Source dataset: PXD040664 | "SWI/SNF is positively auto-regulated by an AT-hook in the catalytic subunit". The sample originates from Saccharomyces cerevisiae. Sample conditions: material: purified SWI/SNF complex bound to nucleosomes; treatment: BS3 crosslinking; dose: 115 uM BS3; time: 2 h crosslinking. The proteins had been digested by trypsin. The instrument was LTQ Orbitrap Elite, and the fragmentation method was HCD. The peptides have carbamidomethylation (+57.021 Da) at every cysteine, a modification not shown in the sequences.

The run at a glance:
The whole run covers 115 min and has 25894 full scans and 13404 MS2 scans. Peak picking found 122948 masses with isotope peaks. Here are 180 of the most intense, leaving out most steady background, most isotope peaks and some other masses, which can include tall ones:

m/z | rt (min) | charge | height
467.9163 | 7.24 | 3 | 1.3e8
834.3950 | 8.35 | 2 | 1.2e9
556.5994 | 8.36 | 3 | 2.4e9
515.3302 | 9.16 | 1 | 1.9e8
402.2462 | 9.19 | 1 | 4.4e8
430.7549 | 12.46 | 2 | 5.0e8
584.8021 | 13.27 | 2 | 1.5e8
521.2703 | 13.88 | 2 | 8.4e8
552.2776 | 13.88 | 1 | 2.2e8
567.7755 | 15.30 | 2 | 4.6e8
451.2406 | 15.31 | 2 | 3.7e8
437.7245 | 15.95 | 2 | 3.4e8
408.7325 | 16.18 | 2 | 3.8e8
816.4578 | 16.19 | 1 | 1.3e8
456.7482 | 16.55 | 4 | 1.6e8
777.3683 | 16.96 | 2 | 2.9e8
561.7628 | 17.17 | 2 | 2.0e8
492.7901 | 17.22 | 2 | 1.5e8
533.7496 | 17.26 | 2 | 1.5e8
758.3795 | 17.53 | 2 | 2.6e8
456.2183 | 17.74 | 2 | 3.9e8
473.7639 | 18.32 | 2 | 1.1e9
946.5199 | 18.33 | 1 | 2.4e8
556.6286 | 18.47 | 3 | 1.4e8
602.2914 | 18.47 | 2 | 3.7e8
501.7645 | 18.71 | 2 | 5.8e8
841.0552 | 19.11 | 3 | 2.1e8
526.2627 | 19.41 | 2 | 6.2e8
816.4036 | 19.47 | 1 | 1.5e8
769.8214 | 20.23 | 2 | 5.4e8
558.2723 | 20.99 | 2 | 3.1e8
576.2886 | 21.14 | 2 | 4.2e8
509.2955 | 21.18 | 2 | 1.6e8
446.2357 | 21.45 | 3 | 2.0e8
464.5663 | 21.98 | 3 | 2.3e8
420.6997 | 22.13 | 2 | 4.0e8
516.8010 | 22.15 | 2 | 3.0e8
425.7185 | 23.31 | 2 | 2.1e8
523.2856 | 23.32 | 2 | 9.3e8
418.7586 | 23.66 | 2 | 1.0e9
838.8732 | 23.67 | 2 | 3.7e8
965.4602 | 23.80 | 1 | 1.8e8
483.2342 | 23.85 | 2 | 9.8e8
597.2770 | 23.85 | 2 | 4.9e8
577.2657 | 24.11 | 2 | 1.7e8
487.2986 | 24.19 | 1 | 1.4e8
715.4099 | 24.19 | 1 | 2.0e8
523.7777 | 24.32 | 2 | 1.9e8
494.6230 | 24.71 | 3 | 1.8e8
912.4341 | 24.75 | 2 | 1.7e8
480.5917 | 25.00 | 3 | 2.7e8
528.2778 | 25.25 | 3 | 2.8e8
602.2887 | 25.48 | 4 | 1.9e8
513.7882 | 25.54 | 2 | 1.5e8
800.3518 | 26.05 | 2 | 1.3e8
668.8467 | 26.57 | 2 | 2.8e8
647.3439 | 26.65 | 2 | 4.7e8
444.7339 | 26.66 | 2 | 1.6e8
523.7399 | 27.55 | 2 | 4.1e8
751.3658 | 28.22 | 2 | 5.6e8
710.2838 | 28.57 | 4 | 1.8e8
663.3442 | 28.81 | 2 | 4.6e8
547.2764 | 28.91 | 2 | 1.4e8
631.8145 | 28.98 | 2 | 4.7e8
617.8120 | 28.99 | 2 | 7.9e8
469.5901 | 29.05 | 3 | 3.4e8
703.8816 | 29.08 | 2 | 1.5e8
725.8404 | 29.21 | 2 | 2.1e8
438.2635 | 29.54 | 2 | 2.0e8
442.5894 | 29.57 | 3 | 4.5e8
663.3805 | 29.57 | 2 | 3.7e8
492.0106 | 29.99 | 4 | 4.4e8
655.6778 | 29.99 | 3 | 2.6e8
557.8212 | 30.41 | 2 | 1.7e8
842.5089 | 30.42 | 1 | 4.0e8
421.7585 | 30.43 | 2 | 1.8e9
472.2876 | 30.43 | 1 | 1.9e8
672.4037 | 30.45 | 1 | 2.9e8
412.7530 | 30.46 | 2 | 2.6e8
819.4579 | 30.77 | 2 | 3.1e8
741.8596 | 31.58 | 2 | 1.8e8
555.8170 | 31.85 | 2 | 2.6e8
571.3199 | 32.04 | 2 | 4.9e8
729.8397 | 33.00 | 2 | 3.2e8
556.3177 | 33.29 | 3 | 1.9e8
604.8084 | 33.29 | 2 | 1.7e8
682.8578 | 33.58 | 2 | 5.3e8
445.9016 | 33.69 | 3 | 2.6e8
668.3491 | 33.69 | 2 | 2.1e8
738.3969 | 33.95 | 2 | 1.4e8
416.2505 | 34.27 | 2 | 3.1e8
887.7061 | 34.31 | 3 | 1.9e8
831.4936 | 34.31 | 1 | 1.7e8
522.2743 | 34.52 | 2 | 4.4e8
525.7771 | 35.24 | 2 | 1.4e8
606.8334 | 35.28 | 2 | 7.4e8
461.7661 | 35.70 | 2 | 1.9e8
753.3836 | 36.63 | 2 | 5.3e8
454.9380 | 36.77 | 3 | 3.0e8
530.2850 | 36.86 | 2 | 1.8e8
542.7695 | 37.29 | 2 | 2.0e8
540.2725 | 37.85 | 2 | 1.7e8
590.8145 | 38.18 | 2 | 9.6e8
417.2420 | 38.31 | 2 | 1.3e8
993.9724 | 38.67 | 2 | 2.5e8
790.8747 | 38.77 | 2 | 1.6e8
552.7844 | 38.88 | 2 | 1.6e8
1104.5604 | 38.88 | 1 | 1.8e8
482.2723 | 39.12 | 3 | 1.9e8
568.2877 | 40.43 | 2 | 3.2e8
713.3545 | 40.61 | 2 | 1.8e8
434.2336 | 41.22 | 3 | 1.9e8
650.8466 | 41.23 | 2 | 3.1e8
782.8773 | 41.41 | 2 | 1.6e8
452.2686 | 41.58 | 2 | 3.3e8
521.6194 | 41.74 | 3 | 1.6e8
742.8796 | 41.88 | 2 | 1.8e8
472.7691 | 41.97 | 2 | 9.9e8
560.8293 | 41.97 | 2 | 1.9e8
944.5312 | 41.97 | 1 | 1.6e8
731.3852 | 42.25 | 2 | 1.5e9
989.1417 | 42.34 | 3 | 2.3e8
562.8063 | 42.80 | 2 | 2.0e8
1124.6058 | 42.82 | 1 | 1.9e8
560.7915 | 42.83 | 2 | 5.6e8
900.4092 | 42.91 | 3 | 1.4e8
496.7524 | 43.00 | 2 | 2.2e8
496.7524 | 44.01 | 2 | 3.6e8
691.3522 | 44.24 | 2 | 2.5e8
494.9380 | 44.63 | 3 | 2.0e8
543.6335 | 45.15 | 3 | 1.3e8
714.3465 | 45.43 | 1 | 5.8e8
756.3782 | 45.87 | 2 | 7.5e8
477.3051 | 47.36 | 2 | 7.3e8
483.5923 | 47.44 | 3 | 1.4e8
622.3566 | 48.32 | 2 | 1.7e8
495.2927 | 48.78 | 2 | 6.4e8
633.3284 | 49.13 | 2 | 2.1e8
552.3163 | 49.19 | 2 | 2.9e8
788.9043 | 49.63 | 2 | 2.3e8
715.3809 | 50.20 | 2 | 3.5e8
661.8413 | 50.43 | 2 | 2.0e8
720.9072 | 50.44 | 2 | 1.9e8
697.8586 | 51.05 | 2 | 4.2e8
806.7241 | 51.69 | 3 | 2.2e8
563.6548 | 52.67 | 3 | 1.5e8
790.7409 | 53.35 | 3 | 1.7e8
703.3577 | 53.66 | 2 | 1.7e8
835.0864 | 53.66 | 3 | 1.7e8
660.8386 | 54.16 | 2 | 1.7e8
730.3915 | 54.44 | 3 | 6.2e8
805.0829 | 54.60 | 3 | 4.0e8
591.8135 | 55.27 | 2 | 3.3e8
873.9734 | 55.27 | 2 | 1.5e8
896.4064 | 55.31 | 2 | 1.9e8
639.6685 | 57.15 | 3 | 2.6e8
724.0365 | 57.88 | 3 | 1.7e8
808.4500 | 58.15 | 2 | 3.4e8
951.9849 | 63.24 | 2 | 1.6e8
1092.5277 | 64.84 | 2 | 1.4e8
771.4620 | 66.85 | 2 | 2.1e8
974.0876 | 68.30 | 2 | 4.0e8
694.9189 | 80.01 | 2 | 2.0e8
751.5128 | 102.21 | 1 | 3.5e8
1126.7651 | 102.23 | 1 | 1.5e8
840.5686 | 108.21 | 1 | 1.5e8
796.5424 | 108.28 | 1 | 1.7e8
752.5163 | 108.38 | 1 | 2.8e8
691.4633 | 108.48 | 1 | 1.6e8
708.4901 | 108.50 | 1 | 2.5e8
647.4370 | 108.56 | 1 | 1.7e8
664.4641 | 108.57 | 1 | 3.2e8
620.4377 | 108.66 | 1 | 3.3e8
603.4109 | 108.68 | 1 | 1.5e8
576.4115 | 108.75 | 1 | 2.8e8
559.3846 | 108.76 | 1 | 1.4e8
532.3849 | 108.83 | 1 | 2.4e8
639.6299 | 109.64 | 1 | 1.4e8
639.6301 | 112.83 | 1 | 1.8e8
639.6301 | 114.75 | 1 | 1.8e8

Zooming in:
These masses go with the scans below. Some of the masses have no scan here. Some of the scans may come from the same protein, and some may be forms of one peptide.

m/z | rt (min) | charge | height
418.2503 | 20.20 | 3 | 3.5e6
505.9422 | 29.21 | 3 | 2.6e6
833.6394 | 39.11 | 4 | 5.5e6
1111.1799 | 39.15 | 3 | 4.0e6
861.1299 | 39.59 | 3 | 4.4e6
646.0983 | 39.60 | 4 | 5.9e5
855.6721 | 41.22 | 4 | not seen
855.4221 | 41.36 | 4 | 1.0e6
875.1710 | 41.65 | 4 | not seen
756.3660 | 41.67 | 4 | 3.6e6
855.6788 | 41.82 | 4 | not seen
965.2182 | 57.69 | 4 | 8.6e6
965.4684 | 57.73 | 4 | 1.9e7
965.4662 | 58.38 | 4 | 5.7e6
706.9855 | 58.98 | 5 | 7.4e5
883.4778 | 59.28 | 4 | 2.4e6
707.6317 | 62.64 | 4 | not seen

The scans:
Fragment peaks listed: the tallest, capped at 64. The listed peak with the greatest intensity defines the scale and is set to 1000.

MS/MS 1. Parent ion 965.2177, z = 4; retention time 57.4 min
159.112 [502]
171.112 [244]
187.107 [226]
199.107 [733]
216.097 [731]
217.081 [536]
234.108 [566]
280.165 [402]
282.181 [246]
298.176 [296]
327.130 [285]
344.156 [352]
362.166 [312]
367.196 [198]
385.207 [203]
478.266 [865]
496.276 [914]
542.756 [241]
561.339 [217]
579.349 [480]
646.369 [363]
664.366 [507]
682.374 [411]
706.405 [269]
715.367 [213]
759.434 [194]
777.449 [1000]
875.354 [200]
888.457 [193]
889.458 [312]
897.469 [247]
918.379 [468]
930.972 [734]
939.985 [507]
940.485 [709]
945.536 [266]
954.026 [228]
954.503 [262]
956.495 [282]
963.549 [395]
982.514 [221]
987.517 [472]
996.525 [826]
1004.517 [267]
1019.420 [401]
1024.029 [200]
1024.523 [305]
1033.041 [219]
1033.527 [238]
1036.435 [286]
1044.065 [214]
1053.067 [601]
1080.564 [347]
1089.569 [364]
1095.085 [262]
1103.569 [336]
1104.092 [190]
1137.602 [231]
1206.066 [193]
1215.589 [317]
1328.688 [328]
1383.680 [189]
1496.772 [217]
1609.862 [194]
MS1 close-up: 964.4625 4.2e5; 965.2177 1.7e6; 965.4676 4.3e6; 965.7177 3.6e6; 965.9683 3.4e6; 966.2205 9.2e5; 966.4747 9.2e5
Fragment assignments:
234.108: y2
362.166: y3
1036.435: y10
187.107: b2
385.207: b4
682.374: b7
963.549: b10
982.514: b20^2
1089.569: b22^2
216.097: y2-18
217.081: y2-17
344.156: y3-18
875.354: y8-17
367.196: b4-18
664.366: b7-18
945.536: b10-18
1024.029: b21-18^2
1080.564: b22-18^2
159.112: a2
280.165: int VPT-18
282.181: int PIA
298.176: int VPT
496.276: int PTPSL
579.349: int PSLPIA
1024.523: b21-18^2 iso1
Assignment: SVPTPSLPIAPPVAPHDSEATLLTNSNN(+0.98)GSSNNNTQNT [0.40]; alternatively SVPTPSLPIAPPVAPHDSEATLLTN(+0.98)SNNGSSNNNTQNT [0.10]; alternatively SVPTPSLPIAPPVAPHDSEATLLTNSNNGSSNNNTQNT at M+1 [0.10]; alternatively SVPTPSLPIAPPVAPHDSEATLLTNSN(+0.98)NGSSNNNTQNT [0.10]; alternatively anything else [0.30]
Either deamidation, or the instrument picked a heavier isotope.
Protein: SWI/SNF chromatin-remodeling complex subunit SNF5 (SNF5, P18480), if the peptide is right

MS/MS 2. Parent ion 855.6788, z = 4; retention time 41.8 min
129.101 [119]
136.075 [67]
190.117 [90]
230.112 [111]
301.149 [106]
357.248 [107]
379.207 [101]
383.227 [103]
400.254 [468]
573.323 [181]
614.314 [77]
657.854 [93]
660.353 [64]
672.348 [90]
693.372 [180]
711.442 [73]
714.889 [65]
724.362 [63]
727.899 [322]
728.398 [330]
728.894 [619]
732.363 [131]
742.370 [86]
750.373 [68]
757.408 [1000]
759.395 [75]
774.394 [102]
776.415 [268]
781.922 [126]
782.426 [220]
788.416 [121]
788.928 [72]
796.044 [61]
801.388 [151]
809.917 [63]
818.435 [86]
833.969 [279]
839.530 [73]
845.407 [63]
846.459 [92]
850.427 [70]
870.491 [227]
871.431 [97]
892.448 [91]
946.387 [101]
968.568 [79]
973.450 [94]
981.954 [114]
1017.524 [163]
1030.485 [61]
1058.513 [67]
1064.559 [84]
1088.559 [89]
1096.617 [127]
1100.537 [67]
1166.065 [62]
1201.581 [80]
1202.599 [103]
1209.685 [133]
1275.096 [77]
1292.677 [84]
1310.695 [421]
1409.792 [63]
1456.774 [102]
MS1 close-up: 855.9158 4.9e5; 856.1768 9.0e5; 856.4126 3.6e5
Fragment assignments:
573.323: y5
660.353: y6
757.408: y7
379.207: y7^2
870.491: y8
1017.524: y9
1088.559: y10
1202.599: y11
724.362: y14^2
981.954: y19^2
1096.617: b10
657.854: b12^2
693.372: b13^2
1456.774: b14
728.894: b14^2
892.448: b17^2
1058.513: b21^2
1166.065: b23^2
1201.581: b24^2
801.388: b24^3
1275.096: b25^2
129.101: y1-18
973.450: y19-17^2
190.117: b4-17^2
1100.537: b22-17^2
Assignment: LPGKVNTKEEFAAAPN(+0.98)DTSSGTNAM(+15.99)LPSPESLK at M+1 [0.90]
Protein: SWI/SNF chromatin-remodeling complex subunit SNF5 (SNF5, P18480)

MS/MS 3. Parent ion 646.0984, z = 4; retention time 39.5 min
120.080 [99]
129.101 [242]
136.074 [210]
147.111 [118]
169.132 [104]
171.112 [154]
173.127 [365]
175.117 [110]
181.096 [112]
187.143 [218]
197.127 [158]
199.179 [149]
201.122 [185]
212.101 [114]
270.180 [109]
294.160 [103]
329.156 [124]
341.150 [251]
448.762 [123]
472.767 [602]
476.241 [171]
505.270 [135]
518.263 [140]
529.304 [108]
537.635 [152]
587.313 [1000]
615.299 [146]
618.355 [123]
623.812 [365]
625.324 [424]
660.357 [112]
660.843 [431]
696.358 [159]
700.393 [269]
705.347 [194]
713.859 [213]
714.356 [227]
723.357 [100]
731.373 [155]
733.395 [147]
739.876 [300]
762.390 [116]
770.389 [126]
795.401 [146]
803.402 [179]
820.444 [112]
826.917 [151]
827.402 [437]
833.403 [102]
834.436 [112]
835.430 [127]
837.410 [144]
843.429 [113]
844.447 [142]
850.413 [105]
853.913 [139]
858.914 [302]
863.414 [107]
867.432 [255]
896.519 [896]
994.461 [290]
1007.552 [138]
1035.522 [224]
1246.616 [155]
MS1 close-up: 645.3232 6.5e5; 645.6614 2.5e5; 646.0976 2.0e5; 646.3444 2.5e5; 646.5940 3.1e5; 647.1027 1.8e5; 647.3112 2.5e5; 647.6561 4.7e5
Fragment assignments:
147.111: y1
587.313: y7
294.160: y7^2
700.393: y8
896.519: y10
448.762: y10^2
733.395: b7
834.436: b8
1035.522: b10
518.263: b10^2
1246.616: b12
623.812: b12^2
843.429: b16^2
129.101: y1-18
1007.552: y11-17
615.299: b12-17^2
713.859: b14-18^2
714.356: b14-17^2
770.389: b15-18^2
212.101: int PGG
Assignment: PIANHTVTNSPNPTLQPVIPGGAASK [0.90]
Protein: SWI/SNF chromatin-remodeling complex subunit SNF5 (SNF5, P18480)

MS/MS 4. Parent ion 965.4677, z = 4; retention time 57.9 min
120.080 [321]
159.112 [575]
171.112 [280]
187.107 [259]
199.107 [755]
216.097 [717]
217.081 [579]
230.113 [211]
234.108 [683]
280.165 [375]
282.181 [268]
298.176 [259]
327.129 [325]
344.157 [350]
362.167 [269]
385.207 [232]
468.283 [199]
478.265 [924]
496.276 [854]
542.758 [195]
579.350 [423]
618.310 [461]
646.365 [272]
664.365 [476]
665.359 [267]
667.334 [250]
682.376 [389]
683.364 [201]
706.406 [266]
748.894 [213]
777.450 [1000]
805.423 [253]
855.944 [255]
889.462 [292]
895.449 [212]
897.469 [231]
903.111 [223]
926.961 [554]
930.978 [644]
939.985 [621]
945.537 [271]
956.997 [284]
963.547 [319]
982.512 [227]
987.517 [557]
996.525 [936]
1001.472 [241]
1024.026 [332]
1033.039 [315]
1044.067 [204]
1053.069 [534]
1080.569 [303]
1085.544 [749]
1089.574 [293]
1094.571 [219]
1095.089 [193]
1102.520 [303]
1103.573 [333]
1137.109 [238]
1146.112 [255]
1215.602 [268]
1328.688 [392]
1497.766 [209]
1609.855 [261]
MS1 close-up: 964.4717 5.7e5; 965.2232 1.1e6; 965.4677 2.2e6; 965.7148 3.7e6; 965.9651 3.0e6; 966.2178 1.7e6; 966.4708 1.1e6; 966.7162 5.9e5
Fragment assignments:
234.108: y2
362.167: y3
187.107: b2
385.207: b4
682.376: b7
963.547: b10
982.512: b20^2
1033.039: b21^2
1089.574: b22^2
1146.112: b23^2
216.097: y2-18
217.081: y2-17
344.157: y3-18
664.365: b7-18
945.537: b10-18
1024.026: b21-18^2
1080.569: b22-18^2
1137.109: b23-18^2
159.112: a2
280.165: int VPT-18
282.181: int PIA
298.176: int VPT
496.276: int PTPSL
579.350: int PSLPIA
Assignment: SVPTPSLPIAPPVAPHDSEATLLTN(+0.98)SNNGSSNNNTQNT at M+1 [0.15]; alternatively SVPTPSLPIAPPVAPHDSEATLLTNSNNGSSN(+0.98)NNTQNT at M+1 [0.10]; alternatively SVPTPSLPIAPPVAPHDSEATLLTN(+0.98)SNN(+0.98)GSSNNNTQNT [0.10]; alternatively SVPTPSLPIAPPVAPHDSEATLLTNSNN(+0.98)GSSNN(+0.98)NTQNT [0.10]; alternatively anything else [0.55]
Protein: SWI/SNF chromatin-remodeling complex subunit SNF5 (SNF5, P18480), if the peptide is right

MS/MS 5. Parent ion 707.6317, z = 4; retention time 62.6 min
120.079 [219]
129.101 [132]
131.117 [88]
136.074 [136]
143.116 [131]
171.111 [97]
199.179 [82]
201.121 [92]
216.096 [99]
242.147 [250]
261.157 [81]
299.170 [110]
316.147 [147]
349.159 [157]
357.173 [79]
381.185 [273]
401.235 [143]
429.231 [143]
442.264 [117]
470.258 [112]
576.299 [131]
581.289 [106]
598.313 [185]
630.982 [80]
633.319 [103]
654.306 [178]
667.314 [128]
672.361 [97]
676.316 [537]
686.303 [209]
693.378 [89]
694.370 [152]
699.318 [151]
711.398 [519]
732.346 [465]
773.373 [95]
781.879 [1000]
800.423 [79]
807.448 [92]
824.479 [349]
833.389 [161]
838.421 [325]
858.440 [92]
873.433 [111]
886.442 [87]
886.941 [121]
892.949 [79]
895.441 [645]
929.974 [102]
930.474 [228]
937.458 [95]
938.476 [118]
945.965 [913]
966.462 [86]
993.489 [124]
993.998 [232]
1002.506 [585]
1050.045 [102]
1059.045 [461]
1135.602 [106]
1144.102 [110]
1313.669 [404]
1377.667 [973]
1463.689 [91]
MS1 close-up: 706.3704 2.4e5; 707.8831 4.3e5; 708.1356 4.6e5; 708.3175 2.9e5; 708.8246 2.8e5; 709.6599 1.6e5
Fragment assignments:
633.319: y5
833.389: y7
1463.689: y13
732.346: y13^2
781.879: y14^2
838.421: y15^2
895.441: y16^2
945.965: y17^2
630.982: y17^3
1002.506: y18^2
1059.045: y19^2
1144.102: y21^2
242.147: b2
299.170: b3
598.313: b6
711.398: b7
824.479: b8
129.101: y1-18
773.373: y14-17^2
886.442: y16-18^2
937.458: y17-17^2
993.998: y18-17^2
1050.045: y19-18^2
581.289: b6-17
694.370: b7-17
807.448: b8-17
143.116: int GL-28
171.111: int GL
216.096: int TN
357.173: int GLEG
442.264: int ILTN
886.941: y16-18^2 iso1
Assignment: IQGLEGIILTNIVSNSDKVAENKEDK [0.99]
Protein: Vacuolar protein sorting/targeting protein VPS10 (PEP1, P32319)

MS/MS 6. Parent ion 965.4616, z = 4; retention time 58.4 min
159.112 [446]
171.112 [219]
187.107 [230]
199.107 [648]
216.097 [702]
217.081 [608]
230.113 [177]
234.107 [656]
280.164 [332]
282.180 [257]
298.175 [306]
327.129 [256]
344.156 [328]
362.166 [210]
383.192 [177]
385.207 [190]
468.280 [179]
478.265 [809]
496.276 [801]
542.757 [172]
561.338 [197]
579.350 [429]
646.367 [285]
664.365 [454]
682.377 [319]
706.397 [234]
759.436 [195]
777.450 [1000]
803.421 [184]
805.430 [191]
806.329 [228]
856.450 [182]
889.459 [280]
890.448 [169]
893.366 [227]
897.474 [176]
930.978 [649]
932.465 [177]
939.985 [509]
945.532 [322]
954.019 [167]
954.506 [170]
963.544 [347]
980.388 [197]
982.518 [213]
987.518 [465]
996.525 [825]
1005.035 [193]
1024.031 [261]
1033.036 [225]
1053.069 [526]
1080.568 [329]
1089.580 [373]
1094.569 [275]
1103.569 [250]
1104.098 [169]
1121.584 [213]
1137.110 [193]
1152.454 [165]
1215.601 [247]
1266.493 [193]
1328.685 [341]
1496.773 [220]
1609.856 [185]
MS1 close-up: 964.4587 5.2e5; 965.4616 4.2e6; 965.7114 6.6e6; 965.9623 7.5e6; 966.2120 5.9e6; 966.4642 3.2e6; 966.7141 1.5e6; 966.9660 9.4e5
Fragment assignments:
234.107: y2
362.166: y3
806.329: y7
893.366: y8
980.388: y9
1152.454: y11
1266.493: y12
187.107: b2
385.207: b4
682.377: b7
963.544: b10
982.518: b20^2
1033.036: b21^2
1089.580: b22^2
216.097: y2-18
217.081: y2-17
344.156: y3-18
664.365: b7-18
945.532: b10-18
1024.031: b21-18^2
1080.568: b22-18^2
1137.110: b23-18^2
159.112: a2
280.164: int VPT-18
282.180: int PIA
298.175: int VPT
383.192: int PTPS
496.276: int PTPSL
579.350: int PSLPIA
Assignment: SVPTPSLPIAPPVAPHDSEATLLTNSNN(+0.98)GSSN(+0.98)NNTQNT [0.20]; alternatively SVPTPSLPIAPPVAPHDSEATLLTNSNN(+0.98)GSSNN(+0.98)NTQNT [0.20]; alternatively SVPTPSLPIAPPVAPHDSEATLLTNSNN(+0.98)GSSNNN(+0.98)TQNT [0.15]; alternatively SVPTPSLPIAPPVAPHDSEATLLTNSN(+0.98)NGSSN(+0.98)NNTQNT [0.05]; alternatively anything else [0.40]
Positional isomers that this scan does not fully resolve.
Protein: SWI/SNF chromatin-remodeling complex subunit SNF5 (SNF5, P18480), if the peptide is right

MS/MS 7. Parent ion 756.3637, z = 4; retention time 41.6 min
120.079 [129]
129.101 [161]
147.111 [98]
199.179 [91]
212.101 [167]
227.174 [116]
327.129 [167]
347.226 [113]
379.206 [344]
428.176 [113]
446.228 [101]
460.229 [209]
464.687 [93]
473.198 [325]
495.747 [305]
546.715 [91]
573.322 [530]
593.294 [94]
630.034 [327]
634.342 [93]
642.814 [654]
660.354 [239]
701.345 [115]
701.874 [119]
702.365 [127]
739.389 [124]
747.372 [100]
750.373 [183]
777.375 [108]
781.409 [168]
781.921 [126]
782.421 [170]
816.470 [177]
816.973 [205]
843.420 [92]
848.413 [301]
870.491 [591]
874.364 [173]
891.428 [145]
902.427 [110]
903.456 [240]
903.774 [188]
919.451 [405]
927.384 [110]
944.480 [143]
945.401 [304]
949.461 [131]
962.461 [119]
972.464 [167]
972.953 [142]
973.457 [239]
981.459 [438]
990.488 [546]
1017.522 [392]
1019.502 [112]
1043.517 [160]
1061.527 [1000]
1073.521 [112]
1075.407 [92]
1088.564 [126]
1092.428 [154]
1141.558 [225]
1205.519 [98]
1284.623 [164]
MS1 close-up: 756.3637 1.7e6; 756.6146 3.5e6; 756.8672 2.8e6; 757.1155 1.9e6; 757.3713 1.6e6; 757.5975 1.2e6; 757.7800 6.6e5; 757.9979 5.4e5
Fragment assignments:
147.111: y1
347.226: y3
573.322: y5
660.354: y6
379.206: y7^2
870.491: y8
1017.522: y9
1088.564: y10
981.459: y19^2
701.345: b6
848.413: b7
919.451: b8
460.229: b8^2
990.488: b9
495.747: b9^2
1061.527: b10
129.101: y1-18
593.294: y11-17^2
949.461: y19-64^2
972.953: y19-17^2
902.427: b8-17
973.457: b9-17
1043.517: b10-18
1141.558: b11-17
212.101: int PN
327.129: int PND
428.176: int PNDT
120.079: imm F
Assignment: VNTKEEFAAAPNDTSSGTNAM(+15.99)LPSPESLK [0.90]
Protein: SWI/SNF chromatin-remodeling complex subunit SNF5 (SNF5, P18480)

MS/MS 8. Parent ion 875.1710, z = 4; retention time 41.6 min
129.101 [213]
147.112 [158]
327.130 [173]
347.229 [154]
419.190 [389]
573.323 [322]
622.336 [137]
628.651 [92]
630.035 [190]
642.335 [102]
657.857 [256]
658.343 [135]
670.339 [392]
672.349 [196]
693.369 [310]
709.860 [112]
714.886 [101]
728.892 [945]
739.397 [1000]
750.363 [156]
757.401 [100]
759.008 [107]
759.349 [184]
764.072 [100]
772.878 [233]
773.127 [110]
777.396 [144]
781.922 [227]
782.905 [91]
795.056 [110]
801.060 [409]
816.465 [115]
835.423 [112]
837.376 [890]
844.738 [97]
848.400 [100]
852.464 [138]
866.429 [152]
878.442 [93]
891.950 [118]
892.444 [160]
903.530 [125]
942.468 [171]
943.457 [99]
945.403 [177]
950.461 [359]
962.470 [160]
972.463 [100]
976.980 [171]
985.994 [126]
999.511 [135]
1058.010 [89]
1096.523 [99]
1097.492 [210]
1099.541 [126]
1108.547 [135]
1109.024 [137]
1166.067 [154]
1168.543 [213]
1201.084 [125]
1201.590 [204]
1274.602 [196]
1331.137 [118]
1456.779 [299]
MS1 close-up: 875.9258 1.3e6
Relative to scan 7, the neutral mass is about 475.23 Da heavier. Recurring here: that scan's y1, y3 and y5.
Fragment assignments:
147.112: y1
347.229: y3
573.323: y5
837.376: y7
419.190: y7^2
950.461: y8
1097.492: y9
1168.543: y10
1096.523: y31^3
622.336: b11^2
657.857: b12^2
693.369: b13^2
1456.779: b14
728.892: b14^2
891.950: b17^2
942.468: b18^2
628.651: b18^3
985.994: b19^2
1058.010: b21^2
1108.547: b22^2
1201.084: b24^2
801.060: b24^3
1274.602: b25^2
1331.137: b26^2
129.101: y1-18
642.335: y6-98
739.397: y7-98
999.511: y9-98
972.463: y19-98^2
976.980: b19-18^2
1099.541: b22-18^2
327.130: int PND
892.444: b17^2 iso1
1201.590: b24^2 iso1
Assignment: LPGKVNTKEEFAAAPNDTSSGTNAM(+15.99)LPS(+79.97)PESLK [0.99]
Protein: SWI/SNF chromatin-remodeling complex subunit SNF5 (SNF5, P18480)

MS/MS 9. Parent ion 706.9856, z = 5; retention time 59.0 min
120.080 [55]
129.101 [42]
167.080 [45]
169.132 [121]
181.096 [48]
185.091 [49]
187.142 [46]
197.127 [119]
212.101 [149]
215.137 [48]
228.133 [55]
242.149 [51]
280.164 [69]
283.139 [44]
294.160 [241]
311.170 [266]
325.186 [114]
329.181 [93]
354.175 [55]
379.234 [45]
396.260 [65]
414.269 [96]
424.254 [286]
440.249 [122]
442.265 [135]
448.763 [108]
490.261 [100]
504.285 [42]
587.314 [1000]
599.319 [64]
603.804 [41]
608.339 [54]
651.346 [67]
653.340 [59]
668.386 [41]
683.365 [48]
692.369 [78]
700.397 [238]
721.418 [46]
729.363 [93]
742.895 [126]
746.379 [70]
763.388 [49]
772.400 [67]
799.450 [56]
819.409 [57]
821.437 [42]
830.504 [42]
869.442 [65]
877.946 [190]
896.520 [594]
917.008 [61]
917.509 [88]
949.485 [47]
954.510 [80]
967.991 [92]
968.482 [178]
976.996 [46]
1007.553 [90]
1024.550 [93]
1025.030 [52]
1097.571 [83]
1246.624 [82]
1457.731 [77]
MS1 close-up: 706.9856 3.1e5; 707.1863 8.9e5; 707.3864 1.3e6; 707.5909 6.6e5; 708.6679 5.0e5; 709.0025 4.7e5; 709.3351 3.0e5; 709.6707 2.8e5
Compared with scan 3, this peptide measures about 949.53 Da heavier. The peaks in common include scan 3's y7, y7^2, y8, y10 and y10^2.
Fragment assignments:
490.261: y6
587.314: y7
294.160: y7^2
700.397: y8
896.520: y10
448.763: y10^2
668.386: y14^2
228.133: b3
329.181: b4
442.265: b5
129.101: y1-18
683.365: y8-17
440.249: y10-17^2
1007.553: y11-17
311.170: b4-18
424.254: b5-18
608.339: b7-18
721.418: b8-18
414.269: a5
167.080: int PS-18
169.132: int PV-28
185.091: int PS
187.142: int TI-28
197.127: int PV
212.101: int PN
215.137: int TI
242.149: int LQ
283.139: int PGGA
325.186: int IPN
354.175: int PGGAA
651.346: int PNPTLQ
Assignment: AGVTIPSIPNPIANHTVTNSPNPTLQPVIPGGAASK [0.60]; alternatively anything else [0.40]
Protein: SWI/SNF chromatin-remodeling complex subunit SNF5 (SNF5, P18480), if the peptide is right

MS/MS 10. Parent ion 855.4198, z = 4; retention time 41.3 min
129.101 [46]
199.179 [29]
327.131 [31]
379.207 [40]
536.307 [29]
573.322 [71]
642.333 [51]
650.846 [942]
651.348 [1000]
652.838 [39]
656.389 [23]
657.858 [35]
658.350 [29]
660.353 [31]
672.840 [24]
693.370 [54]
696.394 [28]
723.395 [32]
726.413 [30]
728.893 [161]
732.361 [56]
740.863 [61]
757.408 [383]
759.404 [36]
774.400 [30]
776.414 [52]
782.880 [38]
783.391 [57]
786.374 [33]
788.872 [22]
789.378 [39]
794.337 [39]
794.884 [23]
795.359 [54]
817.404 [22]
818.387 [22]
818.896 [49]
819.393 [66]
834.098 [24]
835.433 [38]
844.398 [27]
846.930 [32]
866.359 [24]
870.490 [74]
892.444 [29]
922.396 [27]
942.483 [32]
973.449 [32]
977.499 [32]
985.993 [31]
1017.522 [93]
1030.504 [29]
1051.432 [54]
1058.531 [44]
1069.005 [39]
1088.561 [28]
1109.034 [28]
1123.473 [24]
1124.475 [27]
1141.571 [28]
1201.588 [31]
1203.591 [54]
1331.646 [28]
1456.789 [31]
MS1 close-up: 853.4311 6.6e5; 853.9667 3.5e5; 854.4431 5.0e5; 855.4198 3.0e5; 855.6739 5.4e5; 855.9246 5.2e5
Compared with scan 8, this peptide measures about 79.00 Da lighter. The peaks in common include scan 8's b12^2, b13^2, b14, b14^2, b18^2, b19^2 and y5.
Fragment assignments:
573.322: y5
660.353: y6
757.408: y7
379.207: y7^2
870.490: y8
1017.522: y9
1088.561: y10
1203.591: y11
818.896: y16^2
657.858: b12^2
693.370: b13^2
1456.789: b14
728.893: b14^2
942.483: b18^2
985.993: b19^2
1201.588: b24^2
1331.646: b26^2
129.101: y1-18
973.449: y19-17^2
977.499: b19-17^2
327.131: int PND
819.393: y16^2 iso1
Assignment: LPGKVNTKEEFAAAPNDTSSGTN(+0.98)AM(+15.99)LPSPESLK [0.70]; alternatively LPGKVNTKEEFAAAPN(+0.98)DTSSGTNAM(+15.99)LPSPESLK [0.10]; alternatively anything else [0.20]
Positional isomers that this scan does not fully resolve.
Protein: SWI/SNF chromatin-remodeling complex subunit SNF5 (SNF5, P18480)

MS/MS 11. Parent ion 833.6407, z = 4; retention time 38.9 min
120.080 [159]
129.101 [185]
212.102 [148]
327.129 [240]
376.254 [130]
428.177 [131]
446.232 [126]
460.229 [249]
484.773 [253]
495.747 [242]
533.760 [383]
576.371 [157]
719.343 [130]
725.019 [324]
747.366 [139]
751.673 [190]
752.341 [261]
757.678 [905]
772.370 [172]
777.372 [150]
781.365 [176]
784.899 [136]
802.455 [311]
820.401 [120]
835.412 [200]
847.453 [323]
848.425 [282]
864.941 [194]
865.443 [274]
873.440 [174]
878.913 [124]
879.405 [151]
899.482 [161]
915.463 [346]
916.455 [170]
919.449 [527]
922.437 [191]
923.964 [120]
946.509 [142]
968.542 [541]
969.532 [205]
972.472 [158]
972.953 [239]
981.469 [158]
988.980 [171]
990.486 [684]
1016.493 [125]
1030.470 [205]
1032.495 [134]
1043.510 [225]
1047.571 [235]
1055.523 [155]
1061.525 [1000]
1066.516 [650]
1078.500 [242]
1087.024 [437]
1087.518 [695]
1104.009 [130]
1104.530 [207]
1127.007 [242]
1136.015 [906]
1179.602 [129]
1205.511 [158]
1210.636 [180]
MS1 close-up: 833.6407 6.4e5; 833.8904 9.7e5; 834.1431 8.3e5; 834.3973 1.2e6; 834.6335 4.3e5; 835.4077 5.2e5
Relative to scan 7, this peptide measures about 309.11 Da heavier. Shared peaks include that scan's b7, b8, b8^2, b9, b9^2 and b10. Shifted by that mass, divided by the ion's charge: scan 7's y7^2 to 533.760 (y9^2 here), y8 to 1179.602 (y10 here), y19^2 to 1136.015 (y21^2 here).
Fragment assignments:
376.254: y3
576.371: y5
802.455: y7
1066.516: y9
533.760: y9^2
1179.602: y10
878.913: y16^2
922.437: y17^2
972.953: y18^2
1030.470: y19^2
1136.015: y21^2
757.678: y21^3
781.365: y22^3
848.425: b7
919.449: b8
460.229: b8^2
990.486: b9
495.747: b9^2
1061.525: b10
129.101: y1-18
968.542: y9-98
484.773: y9-98^2
747.366: y13-18^2
873.440: y17-98^2
923.964: y18-98^2
981.469: y19-98^2
1087.024: y21-98^2
1104.009: y21-64^2
1127.007: y21-18^2
972.472: b9-18
1043.510: b10-18
212.102: int PN
327.129: int PND
428.177: int PNDT
120.080: imm F
1087.518: y21-98^2 iso1
Assignment: VNTKEEFAAAPNDTSSGTNAM(+15.99)LPS(+79.97)PESLKTK [0.90]
Protein: SWI/SNF chromatin-remodeling complex subunit SNF5 (SNF5, P18480)

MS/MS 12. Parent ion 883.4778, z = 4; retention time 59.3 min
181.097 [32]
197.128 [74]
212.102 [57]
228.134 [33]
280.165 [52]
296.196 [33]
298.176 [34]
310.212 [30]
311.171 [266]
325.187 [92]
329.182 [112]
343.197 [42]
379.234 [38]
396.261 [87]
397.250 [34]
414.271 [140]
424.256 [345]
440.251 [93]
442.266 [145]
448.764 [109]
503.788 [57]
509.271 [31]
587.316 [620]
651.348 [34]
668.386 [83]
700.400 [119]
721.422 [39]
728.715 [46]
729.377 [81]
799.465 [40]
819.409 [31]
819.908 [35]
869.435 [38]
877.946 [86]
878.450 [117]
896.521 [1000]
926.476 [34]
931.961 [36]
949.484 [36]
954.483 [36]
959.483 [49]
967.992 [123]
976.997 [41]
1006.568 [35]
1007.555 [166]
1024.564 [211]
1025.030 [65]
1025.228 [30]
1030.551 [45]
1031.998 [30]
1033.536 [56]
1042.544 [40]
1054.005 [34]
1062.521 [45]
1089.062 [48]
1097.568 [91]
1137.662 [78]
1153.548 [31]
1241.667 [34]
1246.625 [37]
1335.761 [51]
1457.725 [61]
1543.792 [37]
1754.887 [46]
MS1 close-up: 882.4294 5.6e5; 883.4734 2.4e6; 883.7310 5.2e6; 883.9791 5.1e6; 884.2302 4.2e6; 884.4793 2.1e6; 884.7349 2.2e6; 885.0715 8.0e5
Compared with scan 3, this peptide measures about 949.52 Da heavier. Shared peaks include that scan's y7, y8, y10 and y10^2.
Fragment assignments:
587.316: y7
700.400: y8
799.465: y9
896.521: y10
448.764: y10^2
1137.662: y12
1335.761: y14
668.386: y14^2
1030.551: y31^3
228.134: b3
329.182: b4
442.266: b5
440.251: y10-17^2
1006.568: y11-18
1007.555: y11-17
503.788: y11-18^2
311.171: b4-18
424.256: b5-18
721.422: b8-18
414.271: a5
197.128: int PV
212.102: int PN
280.165: int IPS-18
298.176: int IPS
310.212: int PVI
325.187: int IPN
343.197: int TLQ
509.271: int PSIPN
651.348: int PNPTLQ
Assignment: AGVTIPSIPNPIANHTVTNSPNPTLQPVIPGGAASK [0.90]
Protein: SWI/SNF chromatin-remodeling complex subunit SNF5 (SNF5, P18480)

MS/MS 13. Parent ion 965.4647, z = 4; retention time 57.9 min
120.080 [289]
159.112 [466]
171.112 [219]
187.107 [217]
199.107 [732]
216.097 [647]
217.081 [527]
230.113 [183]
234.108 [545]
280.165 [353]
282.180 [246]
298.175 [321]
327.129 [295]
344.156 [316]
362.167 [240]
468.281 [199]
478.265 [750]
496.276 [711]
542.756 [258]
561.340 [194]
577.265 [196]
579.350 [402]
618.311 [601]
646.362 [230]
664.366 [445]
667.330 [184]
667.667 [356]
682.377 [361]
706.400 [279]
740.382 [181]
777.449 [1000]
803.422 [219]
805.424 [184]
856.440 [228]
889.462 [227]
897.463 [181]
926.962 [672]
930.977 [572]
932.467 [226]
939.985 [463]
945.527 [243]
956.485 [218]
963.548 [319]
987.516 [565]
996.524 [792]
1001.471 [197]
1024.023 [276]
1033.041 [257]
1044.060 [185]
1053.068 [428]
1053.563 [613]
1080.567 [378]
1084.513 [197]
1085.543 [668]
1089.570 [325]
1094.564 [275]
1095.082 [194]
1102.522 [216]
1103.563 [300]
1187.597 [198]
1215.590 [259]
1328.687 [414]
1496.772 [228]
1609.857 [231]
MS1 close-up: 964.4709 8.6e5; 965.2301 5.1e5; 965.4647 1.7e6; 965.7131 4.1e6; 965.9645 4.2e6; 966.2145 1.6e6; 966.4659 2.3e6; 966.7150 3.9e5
Fragment assignments:
234.108: y2
362.167: y3
577.265: y5
187.107: b2
682.377: b7
963.548: b10
1033.041: b21^2
1089.570: b22^2
216.097: y2-18
217.081: y2-17
344.156: y3-18
664.366: b7-18
945.527: b10-18
1024.023: b21-18^2
1080.567: b22-18^2
159.112: a2
280.165: int VPT-18
282.180: int PIA
298.175: int VPT
496.276: int PTPSL
579.350: int PSLPIA
Assignment: SVPTPSLPIAPPVAPHDSEATLLTN(+0.98)SNN(+0.98)GSSNNNTQNT [0.10]; alternatively SVPTPSLPIAPPVAPHDSEATLLTNSN(+0.98)N(+0.98)GSSNNNTQNT [0.10]; alternatively SVPTPSLPIAPPVAPHDSEATLLTNSNN(+0.98)GSSNN(+0.98)NTQNT [0.10]; alternatively SVPTPSLPIAPPVAPHDSEATLLTNSNN(+0.98)GSSN(+0.98)NNTQNT [0.10]; alternatively anything else [0.60]
Positional isomers that this scan does not fully resolve.
Protein: SWI/SNF chromatin-remodeling complex subunit SNF5 (SNF5, P18480), if the peptide is right

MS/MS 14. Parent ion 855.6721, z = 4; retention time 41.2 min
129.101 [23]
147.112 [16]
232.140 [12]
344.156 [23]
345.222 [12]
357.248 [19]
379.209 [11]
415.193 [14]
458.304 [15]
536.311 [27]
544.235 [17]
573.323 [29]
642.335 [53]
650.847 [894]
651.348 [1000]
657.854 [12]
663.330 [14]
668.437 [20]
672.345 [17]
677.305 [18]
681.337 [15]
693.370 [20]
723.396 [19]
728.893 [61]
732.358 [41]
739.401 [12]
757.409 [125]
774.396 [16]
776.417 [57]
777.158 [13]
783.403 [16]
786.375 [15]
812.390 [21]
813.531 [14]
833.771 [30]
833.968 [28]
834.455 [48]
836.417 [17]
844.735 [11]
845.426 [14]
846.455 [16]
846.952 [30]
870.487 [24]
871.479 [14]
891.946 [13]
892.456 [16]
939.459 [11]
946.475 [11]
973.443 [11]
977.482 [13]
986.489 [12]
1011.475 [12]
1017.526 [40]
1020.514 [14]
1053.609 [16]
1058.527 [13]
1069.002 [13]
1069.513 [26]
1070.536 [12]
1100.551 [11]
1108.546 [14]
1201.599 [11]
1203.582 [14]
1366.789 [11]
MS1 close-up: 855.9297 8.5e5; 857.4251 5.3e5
Fragment assignments:
147.112: y1
573.323: y5
757.409: y7
379.209: y7^2
870.487: y8
1017.526: y9
1203.582: y11
681.337: y13^2
657.854: b12^2
693.370: b13^2
728.893: b14^2
834.455: b16^2
891.946: b17^2
1108.546: b22^2
1201.599: b24^2
129.101: y1-18
642.335: y6-18
739.401: y7-18
1070.536: y10-18
973.443: y19-17^2
977.482: b19-17^2
1020.514: b20-18^2
Assignment: LPGKVNTKEEFAAAPNDTSSGTN(+0.98)AM(+15.99)LPSPESLK at M+1 [0.75]; alternatively LPGKVNTKEEFAAAPN(+0.98)DTSSGTN(+0.98)AM(+15.99)LPSPESLK [0.10]; alternatively LPGKVNTKEEFAAAPN(+0.98)DTSSGTNAM(+15.99)LPSPESLK at M+1 [0.05]
Either deamidation, or the instrument picked a heavier isotope.
Protein: SWI/SNF chromatin-remodeling complex subunit SNF5 (SNF5, P18480)

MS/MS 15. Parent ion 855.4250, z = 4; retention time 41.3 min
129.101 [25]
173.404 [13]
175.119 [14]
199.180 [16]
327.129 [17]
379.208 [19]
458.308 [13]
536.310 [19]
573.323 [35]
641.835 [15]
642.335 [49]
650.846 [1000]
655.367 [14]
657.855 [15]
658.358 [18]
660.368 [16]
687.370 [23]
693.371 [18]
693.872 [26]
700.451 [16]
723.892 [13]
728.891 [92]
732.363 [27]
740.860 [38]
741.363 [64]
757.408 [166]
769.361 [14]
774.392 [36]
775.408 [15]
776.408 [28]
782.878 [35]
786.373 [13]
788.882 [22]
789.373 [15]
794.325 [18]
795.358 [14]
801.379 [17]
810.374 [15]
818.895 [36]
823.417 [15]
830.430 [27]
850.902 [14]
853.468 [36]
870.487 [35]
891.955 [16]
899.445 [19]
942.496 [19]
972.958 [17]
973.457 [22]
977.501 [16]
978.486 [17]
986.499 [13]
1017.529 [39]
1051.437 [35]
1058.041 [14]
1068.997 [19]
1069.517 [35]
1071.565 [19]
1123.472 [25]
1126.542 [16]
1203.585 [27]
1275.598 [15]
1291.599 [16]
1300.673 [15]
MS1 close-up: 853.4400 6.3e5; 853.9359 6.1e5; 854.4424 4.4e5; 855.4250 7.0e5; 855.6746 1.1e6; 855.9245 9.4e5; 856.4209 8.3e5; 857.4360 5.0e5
Compared with scan 8, the neutral mass is about 78.98 Da lighter. Shared peaks include that scan's b12^2, b13^2, b14^2, b17^2 and y5.
Fragment assignments:
573.323: y5
660.368: y6
757.408: y7
379.208: y7^2
870.487: y8
1017.529: y9
1203.585: y11
818.895: y16^2
657.855: b12^2
693.371: b13^2
728.891: b14^2
891.955: b17^2
942.496: b18^2
1058.041: b21^2
801.379: b24^3
129.101: y1-18
642.335: y6-18
853.468: y8-17
810.374: y16-17^2
972.958: y19-18^2
973.457: y19-17^2
977.501: b19-17^2
327.129: int PND
658.358: b12^2 iso1
693.872: b13^2 iso1
Assignment: LPGKVNTKEEFAAAPNDTSSGTN(+0.98)AM(+15.99)LPSPESLK [0.70]; alternatively LPGKVNTKEEFAAAPNDTSSGTNAM(+15.99)LPSPESLK at M+1 [0.15]; alternatively anything else [0.15]
Either deamidation, or the instrument picked a heavier isotope.
Protein: SWI/SNF chromatin-remodeling complex subunit SNF5 (SNF5, P18480)

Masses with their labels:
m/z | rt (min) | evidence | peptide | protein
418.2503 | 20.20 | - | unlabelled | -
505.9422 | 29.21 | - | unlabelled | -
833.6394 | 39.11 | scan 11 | VNTKEEFAAAPNDTSSGTNAM(+15.99)LPS(+79.97)PESLKTK | SNF5
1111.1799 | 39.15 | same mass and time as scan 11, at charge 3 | VNTKEEFAAAPNDTSSGTNAM(+15.99)LPS(+79.97)PESLKTK | SNF5
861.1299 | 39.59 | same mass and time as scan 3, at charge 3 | PIANHTVTNSPNPTLQPVIPGGAASK | SNF5
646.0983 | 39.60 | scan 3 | PIANHTVTNSPNPTLQPVIPGGAASK | SNF5
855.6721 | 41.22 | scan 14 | LPGKVNTKEEFAAAPNDTSSGTN(+0.98)AM(+15.99)LPSPESLK at M+1 (uncertain) | SNF5
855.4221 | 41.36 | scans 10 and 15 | LPGKVNTKEEFAAAPNDTSSGTN(+0.98)AM(+15.99)LPSPESLK (site uncertain) | SNF5
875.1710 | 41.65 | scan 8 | LPGKVNTKEEFAAAPNDTSSGTNAM(+15.99)LPS(+79.97)PESLK | SNF5
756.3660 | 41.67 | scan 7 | VNTKEEFAAAPNDTSSGTNAM(+15.99)LPSPESLK | SNF5
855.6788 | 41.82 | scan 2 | LPGKVNTKEEFAAAPN(+0.98)DTSSGTNAM(+15.99)LPSPESLK at M+1 | SNF5
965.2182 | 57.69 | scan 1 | SVPTPSLPIAPPVAPHDSEATLLTNSNN(+0.98)GSSNNNTQNT (only a guess) | SNF5, if the peptide is right
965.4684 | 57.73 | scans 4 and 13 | SVPTPSLPIAPPVAPHDSEATLLTN(+0.98)SNNGSSNNNTQNT at M+1 (only a guess) | SNF5, if the peptide is right
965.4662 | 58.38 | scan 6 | SVPTPSLPIAPPVAPHDSEATLLTNSNN(+0.98)GSSN(+0.98)NNTQNT (only a guess) | SNF5, if the peptide is right
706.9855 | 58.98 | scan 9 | AGVTIPSIPNPIANHTVTNSPNPTLQPVIPGGAASK (uncertain) | SNF5, if the peptide is right
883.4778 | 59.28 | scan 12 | AGVTIPSIPNPIANHTVTNSPNPTLQPVIPGGAASK | SNF5
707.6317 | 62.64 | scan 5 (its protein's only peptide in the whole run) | IQGLEGIILTNIVSNSDKVAENKEDK | PEP1 (rests on one peptide)

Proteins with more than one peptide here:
- Scans 2, 3, 7, 8, 10, 11, 12, 14 and 15: 5 peptides of SWI/SNF chromatin-remodeling complex subunit SNF5 (SNF5, P18480). These scans cover residues 791-825 and 832-867 of its 905 residues. Scans 1, 4, 6, 9 and 13 may belong here too.